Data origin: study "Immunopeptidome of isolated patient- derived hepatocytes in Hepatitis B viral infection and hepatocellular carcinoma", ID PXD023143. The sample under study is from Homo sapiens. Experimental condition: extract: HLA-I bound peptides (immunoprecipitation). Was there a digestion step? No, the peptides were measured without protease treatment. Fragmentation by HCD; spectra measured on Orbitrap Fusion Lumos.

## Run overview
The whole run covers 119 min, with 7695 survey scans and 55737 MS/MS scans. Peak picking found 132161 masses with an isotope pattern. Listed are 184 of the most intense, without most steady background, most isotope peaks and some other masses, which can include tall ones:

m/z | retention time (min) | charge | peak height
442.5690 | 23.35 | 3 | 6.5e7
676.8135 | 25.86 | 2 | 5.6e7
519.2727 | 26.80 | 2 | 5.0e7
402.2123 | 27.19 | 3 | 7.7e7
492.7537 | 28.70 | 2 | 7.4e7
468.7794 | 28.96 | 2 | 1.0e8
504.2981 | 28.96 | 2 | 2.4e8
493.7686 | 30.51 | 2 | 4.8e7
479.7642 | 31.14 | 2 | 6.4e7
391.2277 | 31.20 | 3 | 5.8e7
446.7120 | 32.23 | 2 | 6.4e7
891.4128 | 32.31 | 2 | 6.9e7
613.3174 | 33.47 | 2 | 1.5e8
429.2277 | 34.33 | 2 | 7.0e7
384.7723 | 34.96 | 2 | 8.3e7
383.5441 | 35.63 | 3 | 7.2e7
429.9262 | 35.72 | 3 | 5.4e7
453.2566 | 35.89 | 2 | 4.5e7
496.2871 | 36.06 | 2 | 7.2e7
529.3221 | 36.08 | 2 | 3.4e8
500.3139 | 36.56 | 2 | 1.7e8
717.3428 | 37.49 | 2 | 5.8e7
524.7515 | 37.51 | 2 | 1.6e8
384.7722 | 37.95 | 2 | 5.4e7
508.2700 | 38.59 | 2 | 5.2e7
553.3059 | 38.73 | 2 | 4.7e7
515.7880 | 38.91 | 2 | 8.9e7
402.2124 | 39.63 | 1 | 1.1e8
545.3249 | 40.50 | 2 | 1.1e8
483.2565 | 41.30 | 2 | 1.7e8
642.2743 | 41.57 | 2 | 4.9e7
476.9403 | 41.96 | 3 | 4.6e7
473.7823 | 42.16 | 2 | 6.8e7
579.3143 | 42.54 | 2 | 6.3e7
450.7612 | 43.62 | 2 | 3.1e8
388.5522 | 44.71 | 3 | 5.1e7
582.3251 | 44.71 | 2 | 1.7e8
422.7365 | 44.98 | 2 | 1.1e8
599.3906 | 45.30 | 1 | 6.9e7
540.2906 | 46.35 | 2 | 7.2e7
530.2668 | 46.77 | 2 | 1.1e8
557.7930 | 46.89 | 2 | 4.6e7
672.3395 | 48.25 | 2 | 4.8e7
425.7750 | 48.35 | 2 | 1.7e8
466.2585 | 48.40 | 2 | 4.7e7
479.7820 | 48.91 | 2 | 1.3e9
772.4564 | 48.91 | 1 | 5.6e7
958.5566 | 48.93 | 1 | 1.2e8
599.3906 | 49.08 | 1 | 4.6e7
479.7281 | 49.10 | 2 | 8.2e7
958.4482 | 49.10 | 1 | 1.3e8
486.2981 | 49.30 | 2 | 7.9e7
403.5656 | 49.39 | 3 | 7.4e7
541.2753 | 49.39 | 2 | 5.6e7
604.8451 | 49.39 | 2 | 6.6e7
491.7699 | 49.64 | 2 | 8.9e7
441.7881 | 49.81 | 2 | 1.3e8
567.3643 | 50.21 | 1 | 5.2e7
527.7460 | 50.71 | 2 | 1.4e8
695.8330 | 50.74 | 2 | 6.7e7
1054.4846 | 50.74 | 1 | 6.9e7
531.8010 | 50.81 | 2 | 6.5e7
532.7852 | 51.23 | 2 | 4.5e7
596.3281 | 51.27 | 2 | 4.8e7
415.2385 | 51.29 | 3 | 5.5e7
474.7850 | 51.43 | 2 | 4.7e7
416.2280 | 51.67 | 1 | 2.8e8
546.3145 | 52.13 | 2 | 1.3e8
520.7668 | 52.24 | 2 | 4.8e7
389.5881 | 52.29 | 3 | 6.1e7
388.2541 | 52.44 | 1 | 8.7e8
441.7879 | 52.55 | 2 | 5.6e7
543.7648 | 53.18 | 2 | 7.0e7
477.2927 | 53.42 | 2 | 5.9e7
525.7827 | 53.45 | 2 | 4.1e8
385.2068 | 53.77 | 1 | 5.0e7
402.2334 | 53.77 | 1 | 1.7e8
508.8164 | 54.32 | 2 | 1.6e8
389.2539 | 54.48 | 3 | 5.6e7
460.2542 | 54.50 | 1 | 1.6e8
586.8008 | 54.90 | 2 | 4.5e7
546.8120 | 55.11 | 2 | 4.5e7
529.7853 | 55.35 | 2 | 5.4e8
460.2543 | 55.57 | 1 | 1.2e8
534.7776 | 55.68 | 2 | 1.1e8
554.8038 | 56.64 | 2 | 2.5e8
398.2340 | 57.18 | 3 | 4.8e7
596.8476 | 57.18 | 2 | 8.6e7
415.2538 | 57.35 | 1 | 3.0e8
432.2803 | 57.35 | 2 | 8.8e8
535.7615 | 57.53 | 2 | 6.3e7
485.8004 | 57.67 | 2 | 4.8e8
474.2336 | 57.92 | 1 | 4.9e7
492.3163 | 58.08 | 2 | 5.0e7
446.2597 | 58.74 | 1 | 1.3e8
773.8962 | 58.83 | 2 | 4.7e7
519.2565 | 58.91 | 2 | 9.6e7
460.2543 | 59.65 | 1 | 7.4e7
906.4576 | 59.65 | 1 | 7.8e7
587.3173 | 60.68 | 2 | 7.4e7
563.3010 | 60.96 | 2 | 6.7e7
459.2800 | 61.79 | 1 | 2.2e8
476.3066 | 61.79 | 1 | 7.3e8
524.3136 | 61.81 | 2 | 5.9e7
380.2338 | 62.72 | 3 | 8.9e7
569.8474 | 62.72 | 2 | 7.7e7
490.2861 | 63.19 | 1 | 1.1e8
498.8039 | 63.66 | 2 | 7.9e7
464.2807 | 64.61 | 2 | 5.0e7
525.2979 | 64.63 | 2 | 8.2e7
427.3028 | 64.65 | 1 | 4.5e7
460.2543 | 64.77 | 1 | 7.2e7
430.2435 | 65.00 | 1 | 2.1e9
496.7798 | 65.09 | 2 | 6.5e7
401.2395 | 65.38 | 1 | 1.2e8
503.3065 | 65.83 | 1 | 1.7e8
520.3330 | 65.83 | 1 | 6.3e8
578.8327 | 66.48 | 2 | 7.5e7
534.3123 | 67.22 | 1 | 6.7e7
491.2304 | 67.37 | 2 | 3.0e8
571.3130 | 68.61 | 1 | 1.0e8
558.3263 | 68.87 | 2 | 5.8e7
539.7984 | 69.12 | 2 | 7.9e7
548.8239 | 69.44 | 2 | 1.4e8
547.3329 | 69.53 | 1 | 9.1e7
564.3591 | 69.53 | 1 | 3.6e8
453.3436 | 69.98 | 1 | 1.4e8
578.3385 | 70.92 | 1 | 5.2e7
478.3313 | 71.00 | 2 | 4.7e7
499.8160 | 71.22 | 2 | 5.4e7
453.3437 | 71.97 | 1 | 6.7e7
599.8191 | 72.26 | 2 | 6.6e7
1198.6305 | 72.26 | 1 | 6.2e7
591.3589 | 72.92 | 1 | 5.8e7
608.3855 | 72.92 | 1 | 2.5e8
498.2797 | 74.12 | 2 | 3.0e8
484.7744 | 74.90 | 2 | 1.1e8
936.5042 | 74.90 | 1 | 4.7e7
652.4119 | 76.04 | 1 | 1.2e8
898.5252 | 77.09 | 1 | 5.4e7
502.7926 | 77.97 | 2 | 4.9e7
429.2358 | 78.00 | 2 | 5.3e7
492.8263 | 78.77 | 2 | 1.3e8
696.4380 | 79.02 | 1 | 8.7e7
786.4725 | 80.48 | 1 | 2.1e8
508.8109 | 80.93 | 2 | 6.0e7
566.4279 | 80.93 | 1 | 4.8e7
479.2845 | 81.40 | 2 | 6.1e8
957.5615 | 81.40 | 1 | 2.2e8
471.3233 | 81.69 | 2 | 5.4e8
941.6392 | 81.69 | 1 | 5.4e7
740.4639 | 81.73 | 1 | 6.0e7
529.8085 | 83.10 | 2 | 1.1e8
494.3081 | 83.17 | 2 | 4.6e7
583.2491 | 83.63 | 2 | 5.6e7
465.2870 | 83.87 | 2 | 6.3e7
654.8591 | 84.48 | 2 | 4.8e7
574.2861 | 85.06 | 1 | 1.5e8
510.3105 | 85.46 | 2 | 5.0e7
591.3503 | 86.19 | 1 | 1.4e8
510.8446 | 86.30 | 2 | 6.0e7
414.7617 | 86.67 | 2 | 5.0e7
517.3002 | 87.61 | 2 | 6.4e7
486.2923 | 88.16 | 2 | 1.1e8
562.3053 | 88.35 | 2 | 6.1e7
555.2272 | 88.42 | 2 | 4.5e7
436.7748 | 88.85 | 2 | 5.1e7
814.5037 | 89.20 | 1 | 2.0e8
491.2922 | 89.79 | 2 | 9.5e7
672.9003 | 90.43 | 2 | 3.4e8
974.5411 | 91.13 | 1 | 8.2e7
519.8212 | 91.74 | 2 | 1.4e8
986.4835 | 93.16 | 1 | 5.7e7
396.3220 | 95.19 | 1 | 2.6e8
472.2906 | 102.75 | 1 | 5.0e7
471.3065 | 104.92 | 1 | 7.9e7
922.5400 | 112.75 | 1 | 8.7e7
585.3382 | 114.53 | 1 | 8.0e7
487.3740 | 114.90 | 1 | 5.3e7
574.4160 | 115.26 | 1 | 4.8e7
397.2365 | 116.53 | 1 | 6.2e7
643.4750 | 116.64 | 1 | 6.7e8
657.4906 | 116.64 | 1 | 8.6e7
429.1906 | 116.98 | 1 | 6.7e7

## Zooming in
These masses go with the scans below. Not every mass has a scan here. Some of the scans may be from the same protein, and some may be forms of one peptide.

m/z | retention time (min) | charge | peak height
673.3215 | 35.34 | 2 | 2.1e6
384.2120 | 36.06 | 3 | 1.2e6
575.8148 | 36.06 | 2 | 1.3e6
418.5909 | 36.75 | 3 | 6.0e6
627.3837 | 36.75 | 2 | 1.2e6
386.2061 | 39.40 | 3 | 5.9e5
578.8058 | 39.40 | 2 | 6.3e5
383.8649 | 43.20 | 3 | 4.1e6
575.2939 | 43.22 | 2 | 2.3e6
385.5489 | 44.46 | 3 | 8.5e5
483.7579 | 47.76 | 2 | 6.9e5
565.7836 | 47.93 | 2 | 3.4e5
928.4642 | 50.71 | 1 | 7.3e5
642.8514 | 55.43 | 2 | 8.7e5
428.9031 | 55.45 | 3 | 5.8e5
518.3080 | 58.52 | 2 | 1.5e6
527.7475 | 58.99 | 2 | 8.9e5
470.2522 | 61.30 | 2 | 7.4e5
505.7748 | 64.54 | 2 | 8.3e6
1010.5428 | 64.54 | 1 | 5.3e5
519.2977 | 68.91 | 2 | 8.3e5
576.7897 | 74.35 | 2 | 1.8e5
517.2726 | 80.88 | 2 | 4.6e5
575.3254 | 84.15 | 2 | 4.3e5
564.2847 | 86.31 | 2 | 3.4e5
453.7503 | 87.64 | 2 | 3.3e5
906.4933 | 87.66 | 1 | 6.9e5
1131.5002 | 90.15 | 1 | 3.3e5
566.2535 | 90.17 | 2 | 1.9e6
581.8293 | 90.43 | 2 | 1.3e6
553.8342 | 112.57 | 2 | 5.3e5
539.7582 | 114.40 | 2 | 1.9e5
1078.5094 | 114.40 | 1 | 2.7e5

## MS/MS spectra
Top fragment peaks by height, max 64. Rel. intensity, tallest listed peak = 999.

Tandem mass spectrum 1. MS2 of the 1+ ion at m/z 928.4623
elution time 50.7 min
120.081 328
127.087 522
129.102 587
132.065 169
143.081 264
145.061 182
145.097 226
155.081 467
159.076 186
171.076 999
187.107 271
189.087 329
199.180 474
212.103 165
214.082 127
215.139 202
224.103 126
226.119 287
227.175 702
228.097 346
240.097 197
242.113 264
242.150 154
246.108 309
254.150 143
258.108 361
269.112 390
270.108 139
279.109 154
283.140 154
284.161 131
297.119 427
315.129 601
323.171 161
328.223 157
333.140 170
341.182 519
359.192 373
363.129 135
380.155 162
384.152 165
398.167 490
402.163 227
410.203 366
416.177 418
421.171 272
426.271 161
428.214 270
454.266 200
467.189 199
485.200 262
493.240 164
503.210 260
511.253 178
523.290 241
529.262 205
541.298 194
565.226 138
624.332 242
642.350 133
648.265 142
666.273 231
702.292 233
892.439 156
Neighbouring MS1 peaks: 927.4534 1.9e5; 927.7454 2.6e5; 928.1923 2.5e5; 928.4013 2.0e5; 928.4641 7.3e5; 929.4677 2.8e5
Fragment assignments:
269.112  y2 +SY
702.292  y7
227.175  b2 +IL
328.223  b3 +T
454.266  b5-H2O
541.298  b6-H2O
642.350  b7-H2O
199.180  a2
Leading candidate: ILTGSSTSY, fairly high, 90%
Protein: Dolichyl-diphosphooligosaccharide--protein glycosyltransferase 48 kDa subunit (DDOST, P39656)

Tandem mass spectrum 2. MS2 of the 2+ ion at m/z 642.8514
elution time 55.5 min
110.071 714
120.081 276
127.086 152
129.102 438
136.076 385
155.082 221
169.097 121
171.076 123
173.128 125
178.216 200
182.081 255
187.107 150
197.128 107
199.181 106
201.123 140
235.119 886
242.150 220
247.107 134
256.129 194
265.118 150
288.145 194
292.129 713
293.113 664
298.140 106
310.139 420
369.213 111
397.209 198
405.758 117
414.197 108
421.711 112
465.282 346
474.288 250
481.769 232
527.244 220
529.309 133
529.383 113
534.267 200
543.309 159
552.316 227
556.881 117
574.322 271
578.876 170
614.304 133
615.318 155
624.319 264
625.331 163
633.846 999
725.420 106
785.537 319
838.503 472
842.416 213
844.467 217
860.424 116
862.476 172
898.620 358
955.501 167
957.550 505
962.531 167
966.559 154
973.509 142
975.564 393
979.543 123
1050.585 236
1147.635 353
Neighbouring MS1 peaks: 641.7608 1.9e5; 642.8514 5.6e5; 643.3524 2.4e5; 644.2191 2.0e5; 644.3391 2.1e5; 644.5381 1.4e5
Fragment assignments:
182.081  y1 +Y
310.139  y2 +Q
979.543  y8
1050.585  y9 +A
1147.635  y10 +P
574.322  y10++
235.119  b2 +HP
534.267  b5 +AEV
862.476  b8 +KSL
975.564  b9 +I
552.316  b10++ +Q
292.129  y2-H2O
293.113  y2-NH3
288.145  b3-H2O
844.467  b8-H2O
957.550  b9-H2O
543.309  b10-H2O++
633.846  precursor-H2O++
169.097  PA internal
173.128  SL-CO internal
201.123  SL internal
242.150  IQ internal
298.140  PAE internal
397.209  PAEV internal
110.071  immonium H
136.076  immonium Y
Leading candidate: HPAEVKSLIQY, high, 99%
Protein: Spatacsin (SPG11, Q96JI7)

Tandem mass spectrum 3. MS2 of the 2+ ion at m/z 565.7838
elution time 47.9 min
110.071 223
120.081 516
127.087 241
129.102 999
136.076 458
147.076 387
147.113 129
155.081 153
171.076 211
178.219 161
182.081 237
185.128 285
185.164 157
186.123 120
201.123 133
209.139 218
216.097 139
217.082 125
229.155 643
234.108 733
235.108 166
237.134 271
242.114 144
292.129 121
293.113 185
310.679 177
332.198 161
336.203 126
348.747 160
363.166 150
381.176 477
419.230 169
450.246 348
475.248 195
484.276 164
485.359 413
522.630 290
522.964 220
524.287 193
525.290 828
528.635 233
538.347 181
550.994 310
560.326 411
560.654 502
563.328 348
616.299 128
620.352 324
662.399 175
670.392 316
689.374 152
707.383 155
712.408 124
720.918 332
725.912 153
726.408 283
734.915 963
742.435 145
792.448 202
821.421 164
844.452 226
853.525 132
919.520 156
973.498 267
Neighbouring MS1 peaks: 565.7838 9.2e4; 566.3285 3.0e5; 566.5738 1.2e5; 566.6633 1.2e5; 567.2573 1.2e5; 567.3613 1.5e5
Fragment assignments:
182.081  y1 +Y
237.134  b2 +HV
336.203  b3 +V
450.246  b4 +N
563.328  b5 +L
620.352  b6 +G
310.679  b6++
707.383  b7 +S
821.421  b8 +N
475.248  b9++ +Q
292.129  y2-H2O
293.113  y2-NH3
689.374  b7-H2O
209.139  a2
110.071  immonium H
136.076  immonium Y
Leading candidate: HVVNLGSNQY, high, 99%
Protein: NudC domain-containing protein 1 (NUDCD1, Q96RS6)

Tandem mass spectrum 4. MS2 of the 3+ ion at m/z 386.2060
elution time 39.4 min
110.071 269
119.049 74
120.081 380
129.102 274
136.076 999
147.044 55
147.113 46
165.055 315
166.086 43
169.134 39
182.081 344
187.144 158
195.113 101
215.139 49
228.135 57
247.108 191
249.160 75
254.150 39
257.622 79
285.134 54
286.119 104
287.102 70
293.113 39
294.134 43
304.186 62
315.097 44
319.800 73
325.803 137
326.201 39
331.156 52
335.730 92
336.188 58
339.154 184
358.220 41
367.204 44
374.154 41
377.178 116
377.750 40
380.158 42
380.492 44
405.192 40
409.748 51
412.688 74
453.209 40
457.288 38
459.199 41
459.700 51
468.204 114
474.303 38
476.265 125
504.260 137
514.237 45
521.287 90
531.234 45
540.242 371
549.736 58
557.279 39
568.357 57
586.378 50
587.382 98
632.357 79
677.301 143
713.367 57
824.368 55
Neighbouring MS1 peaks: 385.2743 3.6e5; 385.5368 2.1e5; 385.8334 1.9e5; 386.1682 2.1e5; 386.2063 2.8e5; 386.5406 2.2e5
Fragment assignments:
182.081  y1 +Y
405.192  b3 +RTM(+15.99)
504.260  b4 +V
632.357  b5 +K
367.204  b6++ +T
293.113  y2-H2O
568.357  b5-CH4SO
476.265  a4
136.076  immonium Y
Leading candidate: RTM(+15.99)VKTLEY, high, 99%
Protein: VPS35 endosomal protein-sorting factor-like (VPS35L, Q7Z3J2)

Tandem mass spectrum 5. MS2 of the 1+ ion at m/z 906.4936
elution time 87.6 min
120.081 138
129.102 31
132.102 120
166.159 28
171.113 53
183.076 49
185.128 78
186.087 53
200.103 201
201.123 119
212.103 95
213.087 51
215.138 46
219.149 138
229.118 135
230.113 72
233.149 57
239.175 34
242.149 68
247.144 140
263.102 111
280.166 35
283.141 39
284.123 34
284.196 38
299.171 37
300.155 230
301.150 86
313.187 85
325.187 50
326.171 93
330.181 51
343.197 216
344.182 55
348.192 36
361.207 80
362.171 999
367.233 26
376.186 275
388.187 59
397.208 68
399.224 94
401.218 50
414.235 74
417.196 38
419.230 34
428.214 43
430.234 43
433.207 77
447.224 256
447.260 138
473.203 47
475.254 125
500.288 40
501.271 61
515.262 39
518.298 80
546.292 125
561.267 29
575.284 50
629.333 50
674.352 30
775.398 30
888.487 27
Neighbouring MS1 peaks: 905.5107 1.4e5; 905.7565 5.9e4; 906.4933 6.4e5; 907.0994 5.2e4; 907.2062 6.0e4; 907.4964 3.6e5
Fragment assignments:
132.102  y1 +L
233.149  y2 +T
361.207  y3 +Q
247.144  b2 +VF
362.171  b3 +D
475.254  b4 +L
546.292  b5 +A
674.352  b6 +Q
775.398  b7 +T
215.138  y2-H2O
343.197  y3-H2O
414.235  y4-H2O
219.149  a2
447.260  a4
518.298  a5
888.487  precursor-H2O
283.141  AQT-H2O internal
300.155  DLA internal
301.150  AQT internal
313.187  LAQ internal
376.186  FDL internal
428.214  DLAQ internal
447.224  FDLA internal
120.081  immonium F
Leading candidate: VFDLAQTL, high, 99%
Protein: Guanine nucleotide exchange factor VAV3 (VAV3, Q9UKW4)

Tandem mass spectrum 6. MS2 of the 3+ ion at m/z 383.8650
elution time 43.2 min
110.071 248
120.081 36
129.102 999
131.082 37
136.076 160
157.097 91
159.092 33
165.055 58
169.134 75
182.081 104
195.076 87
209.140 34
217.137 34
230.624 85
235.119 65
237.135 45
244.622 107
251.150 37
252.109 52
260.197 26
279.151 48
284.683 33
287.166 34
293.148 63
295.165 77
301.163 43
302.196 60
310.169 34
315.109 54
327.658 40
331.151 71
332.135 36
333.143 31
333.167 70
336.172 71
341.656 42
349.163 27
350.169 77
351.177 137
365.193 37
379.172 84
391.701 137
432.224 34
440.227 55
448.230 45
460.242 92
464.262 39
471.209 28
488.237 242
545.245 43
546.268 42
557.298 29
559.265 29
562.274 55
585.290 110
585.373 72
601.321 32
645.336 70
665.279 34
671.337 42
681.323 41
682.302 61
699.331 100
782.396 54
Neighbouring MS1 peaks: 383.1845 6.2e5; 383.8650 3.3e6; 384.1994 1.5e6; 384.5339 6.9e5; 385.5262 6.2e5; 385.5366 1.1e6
Fragment assignments:
182.081  y1 +Y
295.165  y2 +L
432.224  y3 +H
546.268  y4 +N
645.336  y5 +V
782.396  y6 +H
391.701  y6++
440.227  y7++ +P
157.097  b2 +GV
129.102  a2
209.140  HV-CO internal
235.119  PH internal
237.135  HV internal
251.150  HL internal
252.109  NH internal
349.163  NPH internal
351.177  HVN internal
365.193  NHL internal
448.230  VNPH internal
464.262  VNHL internal
488.237  HVNH internal
585.290  PHVNH internal
110.071  immonium H
136.076  immonium Y
Leading candidate: GVNPHVNHLY, high, 99%
Protein: Plastin-3 (PLS3, P13797)

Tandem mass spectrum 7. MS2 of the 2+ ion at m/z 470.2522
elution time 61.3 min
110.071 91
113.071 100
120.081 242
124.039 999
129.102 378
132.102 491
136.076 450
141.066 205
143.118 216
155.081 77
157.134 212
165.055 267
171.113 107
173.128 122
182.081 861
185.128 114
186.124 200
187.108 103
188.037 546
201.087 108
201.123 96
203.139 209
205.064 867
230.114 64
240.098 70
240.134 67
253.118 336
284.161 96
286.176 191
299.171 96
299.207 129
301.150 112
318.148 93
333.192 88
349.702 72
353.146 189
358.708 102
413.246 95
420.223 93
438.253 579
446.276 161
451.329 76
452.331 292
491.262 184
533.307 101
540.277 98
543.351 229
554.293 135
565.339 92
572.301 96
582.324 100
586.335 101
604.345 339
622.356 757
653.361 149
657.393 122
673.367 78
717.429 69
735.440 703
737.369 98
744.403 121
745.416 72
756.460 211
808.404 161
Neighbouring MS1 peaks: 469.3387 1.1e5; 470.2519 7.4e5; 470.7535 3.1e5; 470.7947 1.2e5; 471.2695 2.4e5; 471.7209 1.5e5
Fragment assignments:
132.102  y1 +L
203.139  y2 +A
565.339  y5 +KFS
622.356  y6 +G
735.440  y7 +I
205.064  b2 +GM(+15.99)
318.148  b3 +I
737.369  b7
808.404  b8 +A
185.128  y2-H2O
604.345  y6-H2O
717.429  y7-H2O
141.066  b2-CH4SO
586.335  b6-CH4SO
673.367  b7-CH4SO
744.403  b8-CH4SO
438.253  precursor-CH4SO++
299.207  IGK internal
333.192  GKF internal
420.223  GKFS internal
446.276  IGKF internal
120.081  immonium F
Leading candidate: GM(+15.99)IGKFSAL, high, 99%
Protein: Solute carrier family 23 member 2 (SLC23A2, Q9UGH3)

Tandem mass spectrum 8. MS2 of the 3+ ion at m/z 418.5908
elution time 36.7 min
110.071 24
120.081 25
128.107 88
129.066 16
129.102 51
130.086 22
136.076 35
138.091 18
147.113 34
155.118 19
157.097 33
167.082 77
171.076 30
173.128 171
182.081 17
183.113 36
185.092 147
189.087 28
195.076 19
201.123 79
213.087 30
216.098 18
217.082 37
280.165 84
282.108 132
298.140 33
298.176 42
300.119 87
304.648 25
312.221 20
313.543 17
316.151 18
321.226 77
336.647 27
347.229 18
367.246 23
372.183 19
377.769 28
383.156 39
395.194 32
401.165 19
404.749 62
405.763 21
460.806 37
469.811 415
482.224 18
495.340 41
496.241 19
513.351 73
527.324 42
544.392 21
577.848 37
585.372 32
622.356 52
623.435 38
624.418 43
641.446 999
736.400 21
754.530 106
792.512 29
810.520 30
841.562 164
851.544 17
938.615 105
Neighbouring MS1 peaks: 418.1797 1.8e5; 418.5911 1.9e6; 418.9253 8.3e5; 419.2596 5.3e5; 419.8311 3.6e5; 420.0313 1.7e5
Fragment assignments:
147.113  y1 +K
544.392  y4 +IRK
641.446  y5 +P
321.226  y5++
754.530  y6 +I
377.769  y6++
841.562  y7 +S
938.615  y8 +P
469.811  y8++
313.543  y8+++
527.324  y9++ +D
577.848  y10++ +T
201.123  b2 +VT
316.151  b3 +D
129.102  y1-H2O
130.086  y1-NH3
624.418  y5-NH3
460.806  y8-H2O++
183.113  b2-H2O
298.140  b3-H2O
395.194  b4-H2O
482.224  b5-H2O
173.128  a2
157.097  PS-CO internal
167.082  PS-H2O internal
185.092  PS internal
189.087  TD-CO internal
213.087  DP internal
217.082  TD internal
280.165  PSI-H2O internal
282.108  DPS-H2O internal
298.176  PSI internal
300.119  DPS internal
367.246  PIR internal
401.165  TDPS internal
495.340  PIRK internal
Leading candidate: VTDPSIPIRKK, high, 99%
Protein: ETS-related transcription factor Elf-4 (ELF4, Q99607)

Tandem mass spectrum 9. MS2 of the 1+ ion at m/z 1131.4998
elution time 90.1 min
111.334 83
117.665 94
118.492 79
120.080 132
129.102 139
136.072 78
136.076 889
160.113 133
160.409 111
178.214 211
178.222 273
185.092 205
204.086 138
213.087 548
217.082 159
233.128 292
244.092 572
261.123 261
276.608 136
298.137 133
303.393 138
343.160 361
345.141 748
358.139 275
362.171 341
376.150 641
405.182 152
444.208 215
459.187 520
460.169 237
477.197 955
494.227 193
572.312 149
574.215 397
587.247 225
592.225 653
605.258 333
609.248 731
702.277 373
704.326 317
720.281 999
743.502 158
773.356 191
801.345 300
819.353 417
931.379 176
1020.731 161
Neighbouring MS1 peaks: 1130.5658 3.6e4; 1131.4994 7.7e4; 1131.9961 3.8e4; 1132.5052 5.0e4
Fragment assignments:
213.087  b2 +DP
376.150  b3 +Y
477.197  b4 +T
592.225  b5 +D
720.281  b6 +Q
819.353  b7 +V
459.187  b4-H2O
574.215  b5-H2O
702.277  b6-H2O
801.345  b7-H2O
185.092  a2
217.082  TD internal
233.128  PY-CO internal
244.092  DQ internal
261.123  PY internal
343.160  DQV internal
345.141  TDQ internal
362.171  PYT internal
444.208  TDQV internal
605.258  PYTDQ internal
704.326  PYTDQV internal
120.080  immonium F
136.076  immonium Y
Leading candidate: DPYTDQVFF, high, 99%
Protein: Gap junction alpha-4 protein (GJA4, P35212)

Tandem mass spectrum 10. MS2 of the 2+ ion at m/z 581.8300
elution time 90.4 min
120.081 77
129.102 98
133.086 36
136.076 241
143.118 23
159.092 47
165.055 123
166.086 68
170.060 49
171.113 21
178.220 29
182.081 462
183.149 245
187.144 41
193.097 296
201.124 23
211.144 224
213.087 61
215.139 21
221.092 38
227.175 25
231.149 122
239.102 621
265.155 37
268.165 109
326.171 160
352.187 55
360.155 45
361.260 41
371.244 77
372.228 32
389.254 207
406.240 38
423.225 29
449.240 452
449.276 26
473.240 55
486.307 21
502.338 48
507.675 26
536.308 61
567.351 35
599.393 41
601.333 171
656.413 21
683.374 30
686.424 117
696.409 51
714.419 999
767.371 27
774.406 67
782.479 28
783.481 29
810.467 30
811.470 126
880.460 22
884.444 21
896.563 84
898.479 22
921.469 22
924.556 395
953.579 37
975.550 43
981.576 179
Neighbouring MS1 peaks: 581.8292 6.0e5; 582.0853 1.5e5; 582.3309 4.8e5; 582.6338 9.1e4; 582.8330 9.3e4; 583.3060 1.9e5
Fragment assignments:
182.081  y1 +Y
239.102  y2 +G
352.187  y3 +I
449.240  y4 +P
774.406  y7 +PDI
921.469  y8 +F
389.254  b3 +KLF
486.307  b4 +P
601.333  b5 +D
714.419  b6 +I
811.470  b7 +P
406.240  b7++
924.556  b8 +I
981.576  b9 +G
221.092  y2-H2O
371.244  b3-H2O
372.228  b3-NH3
696.409  b6-H2O
361.260  a3
686.424  a6
783.481  a7
896.563  a8
953.579  a9
143.118  IG-CO internal
171.113  IG internal
183.149  IP-CO internal
211.144  IP internal
213.087  PD internal
268.165  PIG internal
326.171  PDI internal
360.155  FPD internal
423.225  PDIP internal
473.240  LFPD internal
536.308  PDIPI internal
120.081  immonium F
136.076  immonium Y
Leading candidate: KLFPDIPIGY, high, 99%
Protein: N-acetylneuraminate-9-phosphate synthase (NANS, Q9NR45)

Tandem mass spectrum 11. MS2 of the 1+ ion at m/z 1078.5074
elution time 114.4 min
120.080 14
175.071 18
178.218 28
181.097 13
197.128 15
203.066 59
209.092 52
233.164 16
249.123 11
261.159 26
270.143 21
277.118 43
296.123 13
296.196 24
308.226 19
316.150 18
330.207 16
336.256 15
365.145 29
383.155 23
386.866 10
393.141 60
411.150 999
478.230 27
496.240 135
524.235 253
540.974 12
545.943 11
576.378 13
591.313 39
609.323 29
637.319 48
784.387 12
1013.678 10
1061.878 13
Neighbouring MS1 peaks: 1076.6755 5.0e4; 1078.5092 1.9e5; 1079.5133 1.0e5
Fragment assignments:
209.092  b2 +(-17.03)-QP
296.123  b3 +S
411.150  b4 +D
524.235  b5 +L
637.319  b6 +I
784.387  b7 +F
277.118  y2-H2O
393.141  b4-H2O
181.097  a2
383.155  a4
496.240  a5
609.323  a6
175.071  SD-CO internal
203.066  SD internal
233.164  IF-CO internal
261.159  IF internal
316.150  SDL internal
120.080  immonium F
Leading candidate: (-17.03)-QPSDLIFEF, high, 99%
Protein: ETS-related transcription factor Elf-4 (ELF4, Q99607)

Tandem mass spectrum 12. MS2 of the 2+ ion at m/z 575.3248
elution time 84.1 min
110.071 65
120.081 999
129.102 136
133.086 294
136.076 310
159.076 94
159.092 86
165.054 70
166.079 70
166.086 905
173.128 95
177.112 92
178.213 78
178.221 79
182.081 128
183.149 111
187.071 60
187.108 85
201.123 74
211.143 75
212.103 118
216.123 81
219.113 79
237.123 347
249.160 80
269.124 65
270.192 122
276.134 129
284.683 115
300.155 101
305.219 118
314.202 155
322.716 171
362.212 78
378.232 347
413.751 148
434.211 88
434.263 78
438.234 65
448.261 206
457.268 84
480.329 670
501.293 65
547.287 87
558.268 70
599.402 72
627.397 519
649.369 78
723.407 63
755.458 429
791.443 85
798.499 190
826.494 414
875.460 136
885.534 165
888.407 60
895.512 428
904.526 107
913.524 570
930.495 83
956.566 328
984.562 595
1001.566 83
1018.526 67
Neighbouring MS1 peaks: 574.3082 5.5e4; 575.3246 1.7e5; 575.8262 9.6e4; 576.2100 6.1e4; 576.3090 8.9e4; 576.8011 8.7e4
Fragment assignments:
166.086  y1 +F
237.123  y2 +A
270.192  b2 +RL
480.329  b4 +PL
627.397  b5 +F
314.202  b5++
755.458  b6 +Q
378.232  b6++
826.494  b7 +A
413.751  b7++
913.524  b8 +S
457.268  b8++
984.562  b9 +A
219.113  y2-H2O
895.512  b8-H2O
448.261  b8-H2O++
599.402  a5
798.499  a7
885.534  a8
956.566  a9
159.076  AS internal
183.149  LP-CO internal
211.143  LP internal
276.134  FQ internal
120.081  immonium F
Leading candidate: RLPLFQASAF, high, 99%
Protein: Solute carrier family 23 member 2 (SLC23A2, Q9UGH3) (or a close relative)

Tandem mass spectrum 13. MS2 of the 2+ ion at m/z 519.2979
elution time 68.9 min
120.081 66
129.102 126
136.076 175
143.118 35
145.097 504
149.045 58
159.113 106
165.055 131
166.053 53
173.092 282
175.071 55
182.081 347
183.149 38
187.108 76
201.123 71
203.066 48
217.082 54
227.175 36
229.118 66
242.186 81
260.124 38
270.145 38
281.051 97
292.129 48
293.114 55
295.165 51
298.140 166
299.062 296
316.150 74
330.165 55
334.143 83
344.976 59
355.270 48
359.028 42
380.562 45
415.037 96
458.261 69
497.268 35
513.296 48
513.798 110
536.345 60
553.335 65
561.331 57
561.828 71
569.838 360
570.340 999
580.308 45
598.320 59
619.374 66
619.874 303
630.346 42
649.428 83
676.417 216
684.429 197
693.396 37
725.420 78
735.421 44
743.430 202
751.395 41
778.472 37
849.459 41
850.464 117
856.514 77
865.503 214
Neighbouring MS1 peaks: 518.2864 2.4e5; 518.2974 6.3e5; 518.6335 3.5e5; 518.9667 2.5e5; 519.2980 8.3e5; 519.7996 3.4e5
Fragment assignments:
182.081  y1 +Y
295.165  y2 +L
536.345  y4 +KI
649.428  y5 +L
778.472  y6 +E
865.503  y7 +S
173.092  b2 +TA
260.124  b3 +S
630.346  b6 +ELK
743.430  b7 +I
856.514  b8 +L
725.420  b7-H2O
145.097  a2
330.165  SEL internal
355.270  LKI internal
458.261  SELK internal
136.076  immonium Y
Leading candidate: TASELKILY, high, 99%
Protein: Transcription initiation factor TFIID subunit 5 (TAF5, Q15542)

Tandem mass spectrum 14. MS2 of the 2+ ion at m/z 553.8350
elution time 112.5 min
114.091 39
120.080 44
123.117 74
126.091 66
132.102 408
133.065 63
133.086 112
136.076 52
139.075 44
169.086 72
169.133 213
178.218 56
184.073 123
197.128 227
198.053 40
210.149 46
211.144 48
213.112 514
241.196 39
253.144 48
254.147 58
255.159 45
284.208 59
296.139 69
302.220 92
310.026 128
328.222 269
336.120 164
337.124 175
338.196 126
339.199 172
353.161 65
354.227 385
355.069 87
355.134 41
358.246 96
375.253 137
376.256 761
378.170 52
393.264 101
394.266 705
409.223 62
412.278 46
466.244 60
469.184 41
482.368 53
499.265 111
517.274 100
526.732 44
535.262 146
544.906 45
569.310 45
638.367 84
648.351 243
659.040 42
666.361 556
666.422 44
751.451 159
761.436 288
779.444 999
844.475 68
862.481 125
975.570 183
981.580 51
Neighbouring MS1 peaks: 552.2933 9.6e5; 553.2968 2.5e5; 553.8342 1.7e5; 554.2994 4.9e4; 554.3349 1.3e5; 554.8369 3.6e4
Fragment assignments: none made
Leading candidate: unassigned

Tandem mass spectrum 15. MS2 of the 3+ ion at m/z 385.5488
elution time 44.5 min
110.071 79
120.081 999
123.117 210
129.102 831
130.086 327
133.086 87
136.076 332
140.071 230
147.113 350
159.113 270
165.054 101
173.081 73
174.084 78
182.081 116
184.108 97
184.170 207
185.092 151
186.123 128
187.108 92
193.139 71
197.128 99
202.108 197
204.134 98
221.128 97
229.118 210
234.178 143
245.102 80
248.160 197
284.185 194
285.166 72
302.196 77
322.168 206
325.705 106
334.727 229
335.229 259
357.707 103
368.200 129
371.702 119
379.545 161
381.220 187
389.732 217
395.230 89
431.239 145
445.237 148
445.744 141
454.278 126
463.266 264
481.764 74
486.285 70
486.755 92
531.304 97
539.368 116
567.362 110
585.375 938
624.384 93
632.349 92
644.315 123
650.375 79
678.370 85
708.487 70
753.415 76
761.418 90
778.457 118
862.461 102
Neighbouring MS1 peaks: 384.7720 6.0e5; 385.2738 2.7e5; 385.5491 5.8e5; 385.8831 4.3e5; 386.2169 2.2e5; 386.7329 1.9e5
Fragment assignments:
147.113  y1 +K
248.160  y2 +T
395.230  y3 +F
325.705  y5++ +RV
778.457  y6 +Q
389.732  y6++
463.266  y7++ +F
129.102  y1-H2O
130.086  y1-NH3
381.220  y6-NH3++
644.315  b5-NH3
322.168  b5-H2O++
371.702  b6-H2O++
445.237  b7-H2O++
379.545  precursor-H2O+++
531.304  FQRV internal
120.081  immonium F
Leading candidate: QTFQRVFTK, high, 99%
Protein: Protein transport protein Sec23A (SEC23A, Q15436)

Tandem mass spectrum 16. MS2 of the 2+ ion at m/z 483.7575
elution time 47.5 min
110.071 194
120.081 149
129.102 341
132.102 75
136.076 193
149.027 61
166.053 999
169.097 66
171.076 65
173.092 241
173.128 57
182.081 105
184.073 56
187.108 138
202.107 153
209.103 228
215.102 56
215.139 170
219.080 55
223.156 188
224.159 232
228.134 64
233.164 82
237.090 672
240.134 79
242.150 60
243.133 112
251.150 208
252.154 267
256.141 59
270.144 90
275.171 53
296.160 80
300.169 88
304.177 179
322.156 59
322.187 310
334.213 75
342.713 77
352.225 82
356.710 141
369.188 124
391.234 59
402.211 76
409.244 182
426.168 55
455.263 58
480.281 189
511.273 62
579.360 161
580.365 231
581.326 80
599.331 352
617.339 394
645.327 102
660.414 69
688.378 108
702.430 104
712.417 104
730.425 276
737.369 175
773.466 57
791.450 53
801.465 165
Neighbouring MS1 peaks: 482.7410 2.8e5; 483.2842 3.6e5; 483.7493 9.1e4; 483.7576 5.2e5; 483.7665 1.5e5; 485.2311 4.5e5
Fragment assignments:
166.053  y1 +M(+15.99)
237.090  y2 +A
645.327  y6
209.103  b2 +HA
322.187  b3 +I
617.339  b6 +PPT
730.425  b7 +L
801.465  b8 +A
173.092  y2-CH4SO
219.080  y2-H2O
581.326  y6-CH4SO
304.177  b3-H2O
599.331  b6-H2O
300.169  b6-H2O++
712.417  b7-H2O
356.710  b7-H2O++
702.430  a7
773.466  a8
215.139  TL internal
296.160  PPT internal
409.244  IPPT internal
480.281  PPTLA internal
110.071  immonium H
Leading candidate: HAIPPTLAM(+15.99), fairly high, 90%
Protein: CCR4-NOT transcription complex subunit 1 (CNOT1, A5YKK6)

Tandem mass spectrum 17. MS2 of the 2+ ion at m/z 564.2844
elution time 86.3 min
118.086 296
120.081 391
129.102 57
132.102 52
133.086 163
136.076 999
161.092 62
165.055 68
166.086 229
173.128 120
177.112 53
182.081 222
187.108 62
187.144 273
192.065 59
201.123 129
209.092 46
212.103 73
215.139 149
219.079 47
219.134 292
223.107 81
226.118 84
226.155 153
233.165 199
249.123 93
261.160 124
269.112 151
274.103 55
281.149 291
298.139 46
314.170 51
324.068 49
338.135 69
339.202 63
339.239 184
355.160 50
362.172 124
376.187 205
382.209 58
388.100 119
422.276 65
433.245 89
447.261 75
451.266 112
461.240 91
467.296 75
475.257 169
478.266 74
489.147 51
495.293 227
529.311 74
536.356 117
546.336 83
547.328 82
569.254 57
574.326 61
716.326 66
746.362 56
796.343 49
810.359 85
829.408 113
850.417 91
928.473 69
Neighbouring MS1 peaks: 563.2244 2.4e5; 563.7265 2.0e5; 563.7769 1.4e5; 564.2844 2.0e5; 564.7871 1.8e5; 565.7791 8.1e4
Fragment assignments:
118.086  y1 +V
281.149  y2 +Y
261.160  b2 +IF
376.187  b3 +D
475.257  b4 +V
574.326  b5 +V
829.408  b8-H2O
233.165  a2
447.261  a4
274.103  DGT internal
314.170  DVV internal
362.172  FDV internal
461.240  FDVV internal
120.081  immonium F
136.076  immonium Y
Leading candidate: IFDVVDGTYV, high, 99%
Protein: Spatacsin (SPG11, Q96JI7)

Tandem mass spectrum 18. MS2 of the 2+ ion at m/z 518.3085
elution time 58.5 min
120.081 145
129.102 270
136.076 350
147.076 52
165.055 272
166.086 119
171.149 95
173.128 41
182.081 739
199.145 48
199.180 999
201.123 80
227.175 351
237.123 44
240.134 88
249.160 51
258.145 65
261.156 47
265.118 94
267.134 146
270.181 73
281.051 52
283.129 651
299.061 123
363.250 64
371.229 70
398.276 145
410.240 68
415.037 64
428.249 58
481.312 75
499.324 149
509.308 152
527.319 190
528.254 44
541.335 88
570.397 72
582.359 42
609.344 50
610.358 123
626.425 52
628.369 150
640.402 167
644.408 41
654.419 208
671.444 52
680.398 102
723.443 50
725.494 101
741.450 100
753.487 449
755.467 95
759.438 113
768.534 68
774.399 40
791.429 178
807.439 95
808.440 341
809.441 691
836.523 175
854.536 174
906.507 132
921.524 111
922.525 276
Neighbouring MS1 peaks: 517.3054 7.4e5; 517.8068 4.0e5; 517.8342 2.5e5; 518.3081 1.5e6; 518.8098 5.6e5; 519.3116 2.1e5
Fragment assignments:
182.081  y1 +Y
283.129  y2 +T
680.398  y6
809.441  y7 +E
922.525  y8 +I
227.175  b2 +II
541.335  b5 +EKG
654.419  b6 +L
753.487  b7 +V
854.536  b8 +T
265.118  y2-H2O
791.429  y7-H2O
836.523  b8-H2O
199.180  a2
626.425  a6
725.494  a7
509.308  precursor-H2O++
173.128  VT-CO internal
201.123  VT internal
240.134  EK-H2O internal
258.145  EK internal
270.181  GLV internal
371.229  IEK internal
398.276  KGLV internal
428.249  IEKG internal
136.076  immonium Y
Leading candidate: IIEKGLVTY, high, 99%
Protein: CCR4-NOT transcription complex subunit 1 (CNOT1, A5YKK6)

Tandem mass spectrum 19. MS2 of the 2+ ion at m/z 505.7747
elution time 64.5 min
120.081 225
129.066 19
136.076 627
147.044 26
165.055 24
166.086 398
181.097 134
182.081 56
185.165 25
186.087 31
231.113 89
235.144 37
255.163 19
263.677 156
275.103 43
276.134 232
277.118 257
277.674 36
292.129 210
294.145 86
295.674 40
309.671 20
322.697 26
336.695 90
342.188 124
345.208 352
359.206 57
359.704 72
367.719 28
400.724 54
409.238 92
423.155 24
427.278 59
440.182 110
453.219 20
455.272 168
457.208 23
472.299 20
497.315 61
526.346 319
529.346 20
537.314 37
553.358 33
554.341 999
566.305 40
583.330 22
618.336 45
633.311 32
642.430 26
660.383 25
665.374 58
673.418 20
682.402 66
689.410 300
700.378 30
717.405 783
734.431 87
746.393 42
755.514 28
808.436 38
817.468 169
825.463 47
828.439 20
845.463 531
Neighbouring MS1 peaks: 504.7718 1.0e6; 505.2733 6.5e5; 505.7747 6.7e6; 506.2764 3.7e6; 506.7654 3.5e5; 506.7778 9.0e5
Fragment assignments:
166.086  y1 +F
294.145  y2 +Q
457.208  y3 +Y
825.463  y6 +RLV
186.087  b2 +GQ
342.188  b3 +R
455.272  b4 +L
554.341  b5 +V
277.674  b5++
717.405  b6 +Y
359.206  b6++
845.463  b7 +Q
276.134  y2-H2O
277.118  y2-NH3
440.182  y3-NH3
808.436  y6-NH3
537.314  b5-NH3
700.378  b6-NH3
828.439  b7-NH3
427.278  a4
526.346  a5
689.410  a6
817.468  a7
292.129  YQ internal
120.081  immonium F
136.076  immonium Y
Leading candidate: GQRLVYQF, high, 99%
Protein: ETS-related transcription factor Elf-4 (ELF4, Q99607) (or a close relative)

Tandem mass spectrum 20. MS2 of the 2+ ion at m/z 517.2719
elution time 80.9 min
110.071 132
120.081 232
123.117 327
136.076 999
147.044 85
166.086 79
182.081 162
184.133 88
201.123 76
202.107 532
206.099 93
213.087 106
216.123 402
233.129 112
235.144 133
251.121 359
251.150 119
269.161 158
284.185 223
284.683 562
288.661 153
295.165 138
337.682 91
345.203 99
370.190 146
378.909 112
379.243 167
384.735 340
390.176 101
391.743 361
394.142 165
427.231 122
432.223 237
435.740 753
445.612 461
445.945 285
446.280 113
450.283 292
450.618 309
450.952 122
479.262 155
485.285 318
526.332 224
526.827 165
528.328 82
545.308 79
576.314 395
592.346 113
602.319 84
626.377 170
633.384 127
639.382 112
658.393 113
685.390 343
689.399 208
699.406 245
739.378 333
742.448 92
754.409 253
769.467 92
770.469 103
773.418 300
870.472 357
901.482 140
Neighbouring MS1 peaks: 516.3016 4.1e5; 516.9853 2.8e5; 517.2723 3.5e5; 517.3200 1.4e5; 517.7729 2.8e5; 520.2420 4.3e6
Fragment assignments:
182.081  y1 +Y
295.165  y2 +L
432.223  y3 +H
545.308  y4 +L
658.393  y5 +L
773.418  y6 +D
870.472  y7 +P
435.740  y7++
602.319  b5
739.378  b6 +H
370.190  b6++
233.129  a2
479.262  DLLH internal
576.314  PDLLH internal
689.399  PDLLHL internal
110.071  immonium H
136.076  immonium Y
Leading candidate: YPDLLHLY, low, 60%; or YPDLIHIY, very low, 35%
The I/L forms fit the peaks equally well.
Protein: ETS-related transcription factor Elf-4 (ELF4, Q99607) (or a close relative)
Likely interfering peptide: MFDIVGTHL/2 at m/z 516.76, with y2 269.161, b3 394.142, y4 427.231, y6 639.382, y7 754.409, y8 901.482

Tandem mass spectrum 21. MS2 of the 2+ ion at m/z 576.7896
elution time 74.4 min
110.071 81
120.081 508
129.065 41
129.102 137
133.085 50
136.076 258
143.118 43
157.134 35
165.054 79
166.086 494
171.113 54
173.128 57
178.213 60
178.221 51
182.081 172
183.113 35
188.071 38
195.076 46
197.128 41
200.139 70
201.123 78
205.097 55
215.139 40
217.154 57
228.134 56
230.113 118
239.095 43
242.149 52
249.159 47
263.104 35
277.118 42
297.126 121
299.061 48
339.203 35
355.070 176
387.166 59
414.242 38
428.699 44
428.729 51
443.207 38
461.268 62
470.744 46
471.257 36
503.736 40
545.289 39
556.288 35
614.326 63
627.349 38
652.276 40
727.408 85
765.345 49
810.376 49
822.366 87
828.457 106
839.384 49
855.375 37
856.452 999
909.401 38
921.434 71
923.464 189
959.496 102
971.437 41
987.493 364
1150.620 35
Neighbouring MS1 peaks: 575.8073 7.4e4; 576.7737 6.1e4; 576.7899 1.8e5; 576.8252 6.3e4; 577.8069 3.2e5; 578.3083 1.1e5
Fragment assignments:
166.086  y1 +F
297.126  y2 +M
810.376  y6
923.464  y7 +I
230.113  b2 +TQ
614.326  b5 +IRD
727.408  b6 +L
856.452  b7 +E
428.729  b7++
987.493  b8 +M
828.457  a7
959.496  a8
242.149  QI internal
120.081  immonium F
Leading candidate: TQIRDLEMF, high, 99%
Protein: RUN domain-containing protein 1 (RUNDC1, Q96C34)

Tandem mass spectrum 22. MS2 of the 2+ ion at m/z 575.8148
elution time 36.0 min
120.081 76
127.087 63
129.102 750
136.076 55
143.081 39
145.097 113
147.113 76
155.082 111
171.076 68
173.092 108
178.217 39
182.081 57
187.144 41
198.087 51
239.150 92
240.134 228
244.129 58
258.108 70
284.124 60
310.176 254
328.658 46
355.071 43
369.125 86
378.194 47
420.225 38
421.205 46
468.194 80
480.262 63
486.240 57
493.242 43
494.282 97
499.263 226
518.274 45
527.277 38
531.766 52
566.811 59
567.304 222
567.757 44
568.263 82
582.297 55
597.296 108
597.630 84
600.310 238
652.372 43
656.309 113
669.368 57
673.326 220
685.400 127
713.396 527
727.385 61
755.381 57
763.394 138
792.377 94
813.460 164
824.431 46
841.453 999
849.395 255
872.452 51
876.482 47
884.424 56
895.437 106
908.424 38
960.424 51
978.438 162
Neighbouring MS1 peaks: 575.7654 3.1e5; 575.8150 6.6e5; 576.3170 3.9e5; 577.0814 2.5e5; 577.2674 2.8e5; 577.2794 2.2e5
Fragment assignments:
182.081  y1 +Y
310.176  y2 +K
652.372  y5 +TLQ
499.263  b4
600.310  b5 +T
713.396  b6 +L
841.453  b7 +Q
420.225  y3-H2O
421.205  y3-NH3
582.297  b5-H2O
824.431  b7-NH3
685.400  a6
813.460  a7
566.811  precursor-H2O++
567.304  precursor-NH3++
136.076  immonium Y
Leading candidate: RQVDTLQKY, high, 99%
Protein: Ceramide transfer protein (CERT1, Q9Y5P4)

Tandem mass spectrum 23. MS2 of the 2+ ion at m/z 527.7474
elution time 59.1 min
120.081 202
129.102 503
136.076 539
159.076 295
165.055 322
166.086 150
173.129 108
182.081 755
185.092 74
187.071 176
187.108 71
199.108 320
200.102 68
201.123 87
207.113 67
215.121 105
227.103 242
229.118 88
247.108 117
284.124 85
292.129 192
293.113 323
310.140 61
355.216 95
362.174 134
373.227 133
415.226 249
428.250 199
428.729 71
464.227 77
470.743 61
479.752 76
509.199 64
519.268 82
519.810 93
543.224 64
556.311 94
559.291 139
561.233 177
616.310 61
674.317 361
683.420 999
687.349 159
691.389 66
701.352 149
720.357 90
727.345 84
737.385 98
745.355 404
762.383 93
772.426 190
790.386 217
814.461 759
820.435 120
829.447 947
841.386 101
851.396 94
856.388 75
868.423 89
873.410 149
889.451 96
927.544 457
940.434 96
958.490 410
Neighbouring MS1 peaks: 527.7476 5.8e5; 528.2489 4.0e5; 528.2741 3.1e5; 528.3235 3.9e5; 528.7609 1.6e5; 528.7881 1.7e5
Fragment assignments:
182.081  y1 +Y
310.140  y2 +Q
737.385  y6
868.423  y7 +M
187.071  b2 +DA
561.233  b5 +MKD
674.317  b6 +L
745.355  b7 +A
873.410  b8 +Q
292.129  y2-H2O
293.113  y2-NH3
720.357  y6-NH3
851.396  y7-NH3
543.224  b5-H2O
727.345  b7-H2O
856.388  b8-NH3
159.076  a2
428.250  KDLA internal
136.076  immonium Y
Leading candidate: DAMKDLAQY, high, 99%
Protein: Guanine nucleotide exchange factor VAV3 (VAV3, Q9UKW4)

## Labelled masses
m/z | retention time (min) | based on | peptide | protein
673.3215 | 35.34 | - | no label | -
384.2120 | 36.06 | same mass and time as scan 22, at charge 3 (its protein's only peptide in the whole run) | RQVDTLQKY | CERT1 (rests on one peptide)
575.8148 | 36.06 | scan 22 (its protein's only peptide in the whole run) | RQVDTLQKY | CERT1 (rests on one peptide)
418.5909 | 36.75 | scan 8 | VTDPSIPIRKK | ELF4
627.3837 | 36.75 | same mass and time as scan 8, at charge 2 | VTDPSIPIRKK | ELF4
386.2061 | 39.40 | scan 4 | RTM(+15.99)VKTLEY | VPS35L
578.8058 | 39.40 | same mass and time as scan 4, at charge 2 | RTM(+15.99)VKTLEY | VPS35L
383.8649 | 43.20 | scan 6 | GVNPHVNHLY | PLS3
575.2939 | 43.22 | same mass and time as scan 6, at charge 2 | GVNPHVNHLY | PLS3
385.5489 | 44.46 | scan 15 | QTFQRVFTK | SEC23A
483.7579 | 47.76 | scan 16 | HAIPPTLAM(+15.99) | CNOT1
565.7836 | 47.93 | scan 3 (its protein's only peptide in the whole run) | HVVNLGSNQY | NUDCD1 (rests on one peptide)
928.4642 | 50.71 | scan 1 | ILTGSSTSY | DDOST
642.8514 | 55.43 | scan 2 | HPAEVKSLIQY | SPG11
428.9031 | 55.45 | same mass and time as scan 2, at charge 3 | HPAEVKSLIQY | SPG11
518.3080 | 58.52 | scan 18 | IIEKGLVTY | CNOT1
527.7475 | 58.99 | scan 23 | DAMKDLAQY | VAV3
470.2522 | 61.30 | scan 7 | GM(+15.99)IGKFSAL | SLC23A2
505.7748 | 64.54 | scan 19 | GQRLVYQF | ELF4 (or a close relative)
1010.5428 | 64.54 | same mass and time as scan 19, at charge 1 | GQRLVYQF | ELF4 (or a close relative)
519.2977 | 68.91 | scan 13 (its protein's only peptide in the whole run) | TASELKILY | TAF5 (rests on one peptide)
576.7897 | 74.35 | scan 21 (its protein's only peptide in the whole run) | TQIRDLEMF | RUNDC1 (rests on one peptide)
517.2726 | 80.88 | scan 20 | YPDLLHLY (I or L uncertain) | ELF4 (or a close relative)
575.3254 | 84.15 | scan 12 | RLPLFQASAF | SLC23A2 (or a close relative)
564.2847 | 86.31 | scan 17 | IFDVVDGTYV | SPG11
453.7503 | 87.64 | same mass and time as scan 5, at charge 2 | VFDLAQTL | VAV3
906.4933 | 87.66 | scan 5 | VFDLAQTL | VAV3
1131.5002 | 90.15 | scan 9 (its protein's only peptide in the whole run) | DPYTDQVFF | GJA4 (rests on one peptide)
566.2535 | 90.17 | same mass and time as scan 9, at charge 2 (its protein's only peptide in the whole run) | DPYTDQVFF | GJA4 (rests on one peptide)
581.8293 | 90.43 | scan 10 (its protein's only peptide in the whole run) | KLFPDIPIGY | NANS (rests on one peptide)
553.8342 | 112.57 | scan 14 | no label | -
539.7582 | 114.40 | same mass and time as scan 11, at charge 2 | (-17.03)-QPSDLIFEF | ELF4
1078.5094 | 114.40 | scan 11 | (-17.03)-QPSDLIFEF | ELF4

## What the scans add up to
- Scans 2 and 17: 2 peptides of Spatacsin (SPG11, Q96JI7). These scans cover residues 224-233 and 1384-1394 of its 2443 residues.
- Scans 5 and 23: 2 peptides of Guanine nucleotide exchange factor VAV3 (VAV3, Q9UKW4). These scans cover residues 30-37 and 359-367 of its 847 residues.
- Scans 7 and 12: 2 peptides of Solute carrier family 23 member 2 (SLC23A2, Q9UGH3). These scans cover residues 161-170 and 470-478 of its 650 residues. 1 of the peptides could also come from a close relative.
- Scans 8, 11, 19 and 20: 4 peptides of ETS-related transcription factor Elf-4 (ELF4, Q99607). These scans cover residues 6-14, 42-49, 190-200 and 283-290 of its 663 residues. 2 of the peptides could also come from a close relative.
- Scans 16 and 18: 2 peptides of CCR4-NOT transcription complex subunit 1 (CNOT1, A5YKK6). These scans cover residues 920-928 and 1624-1632 of its 2376 residues.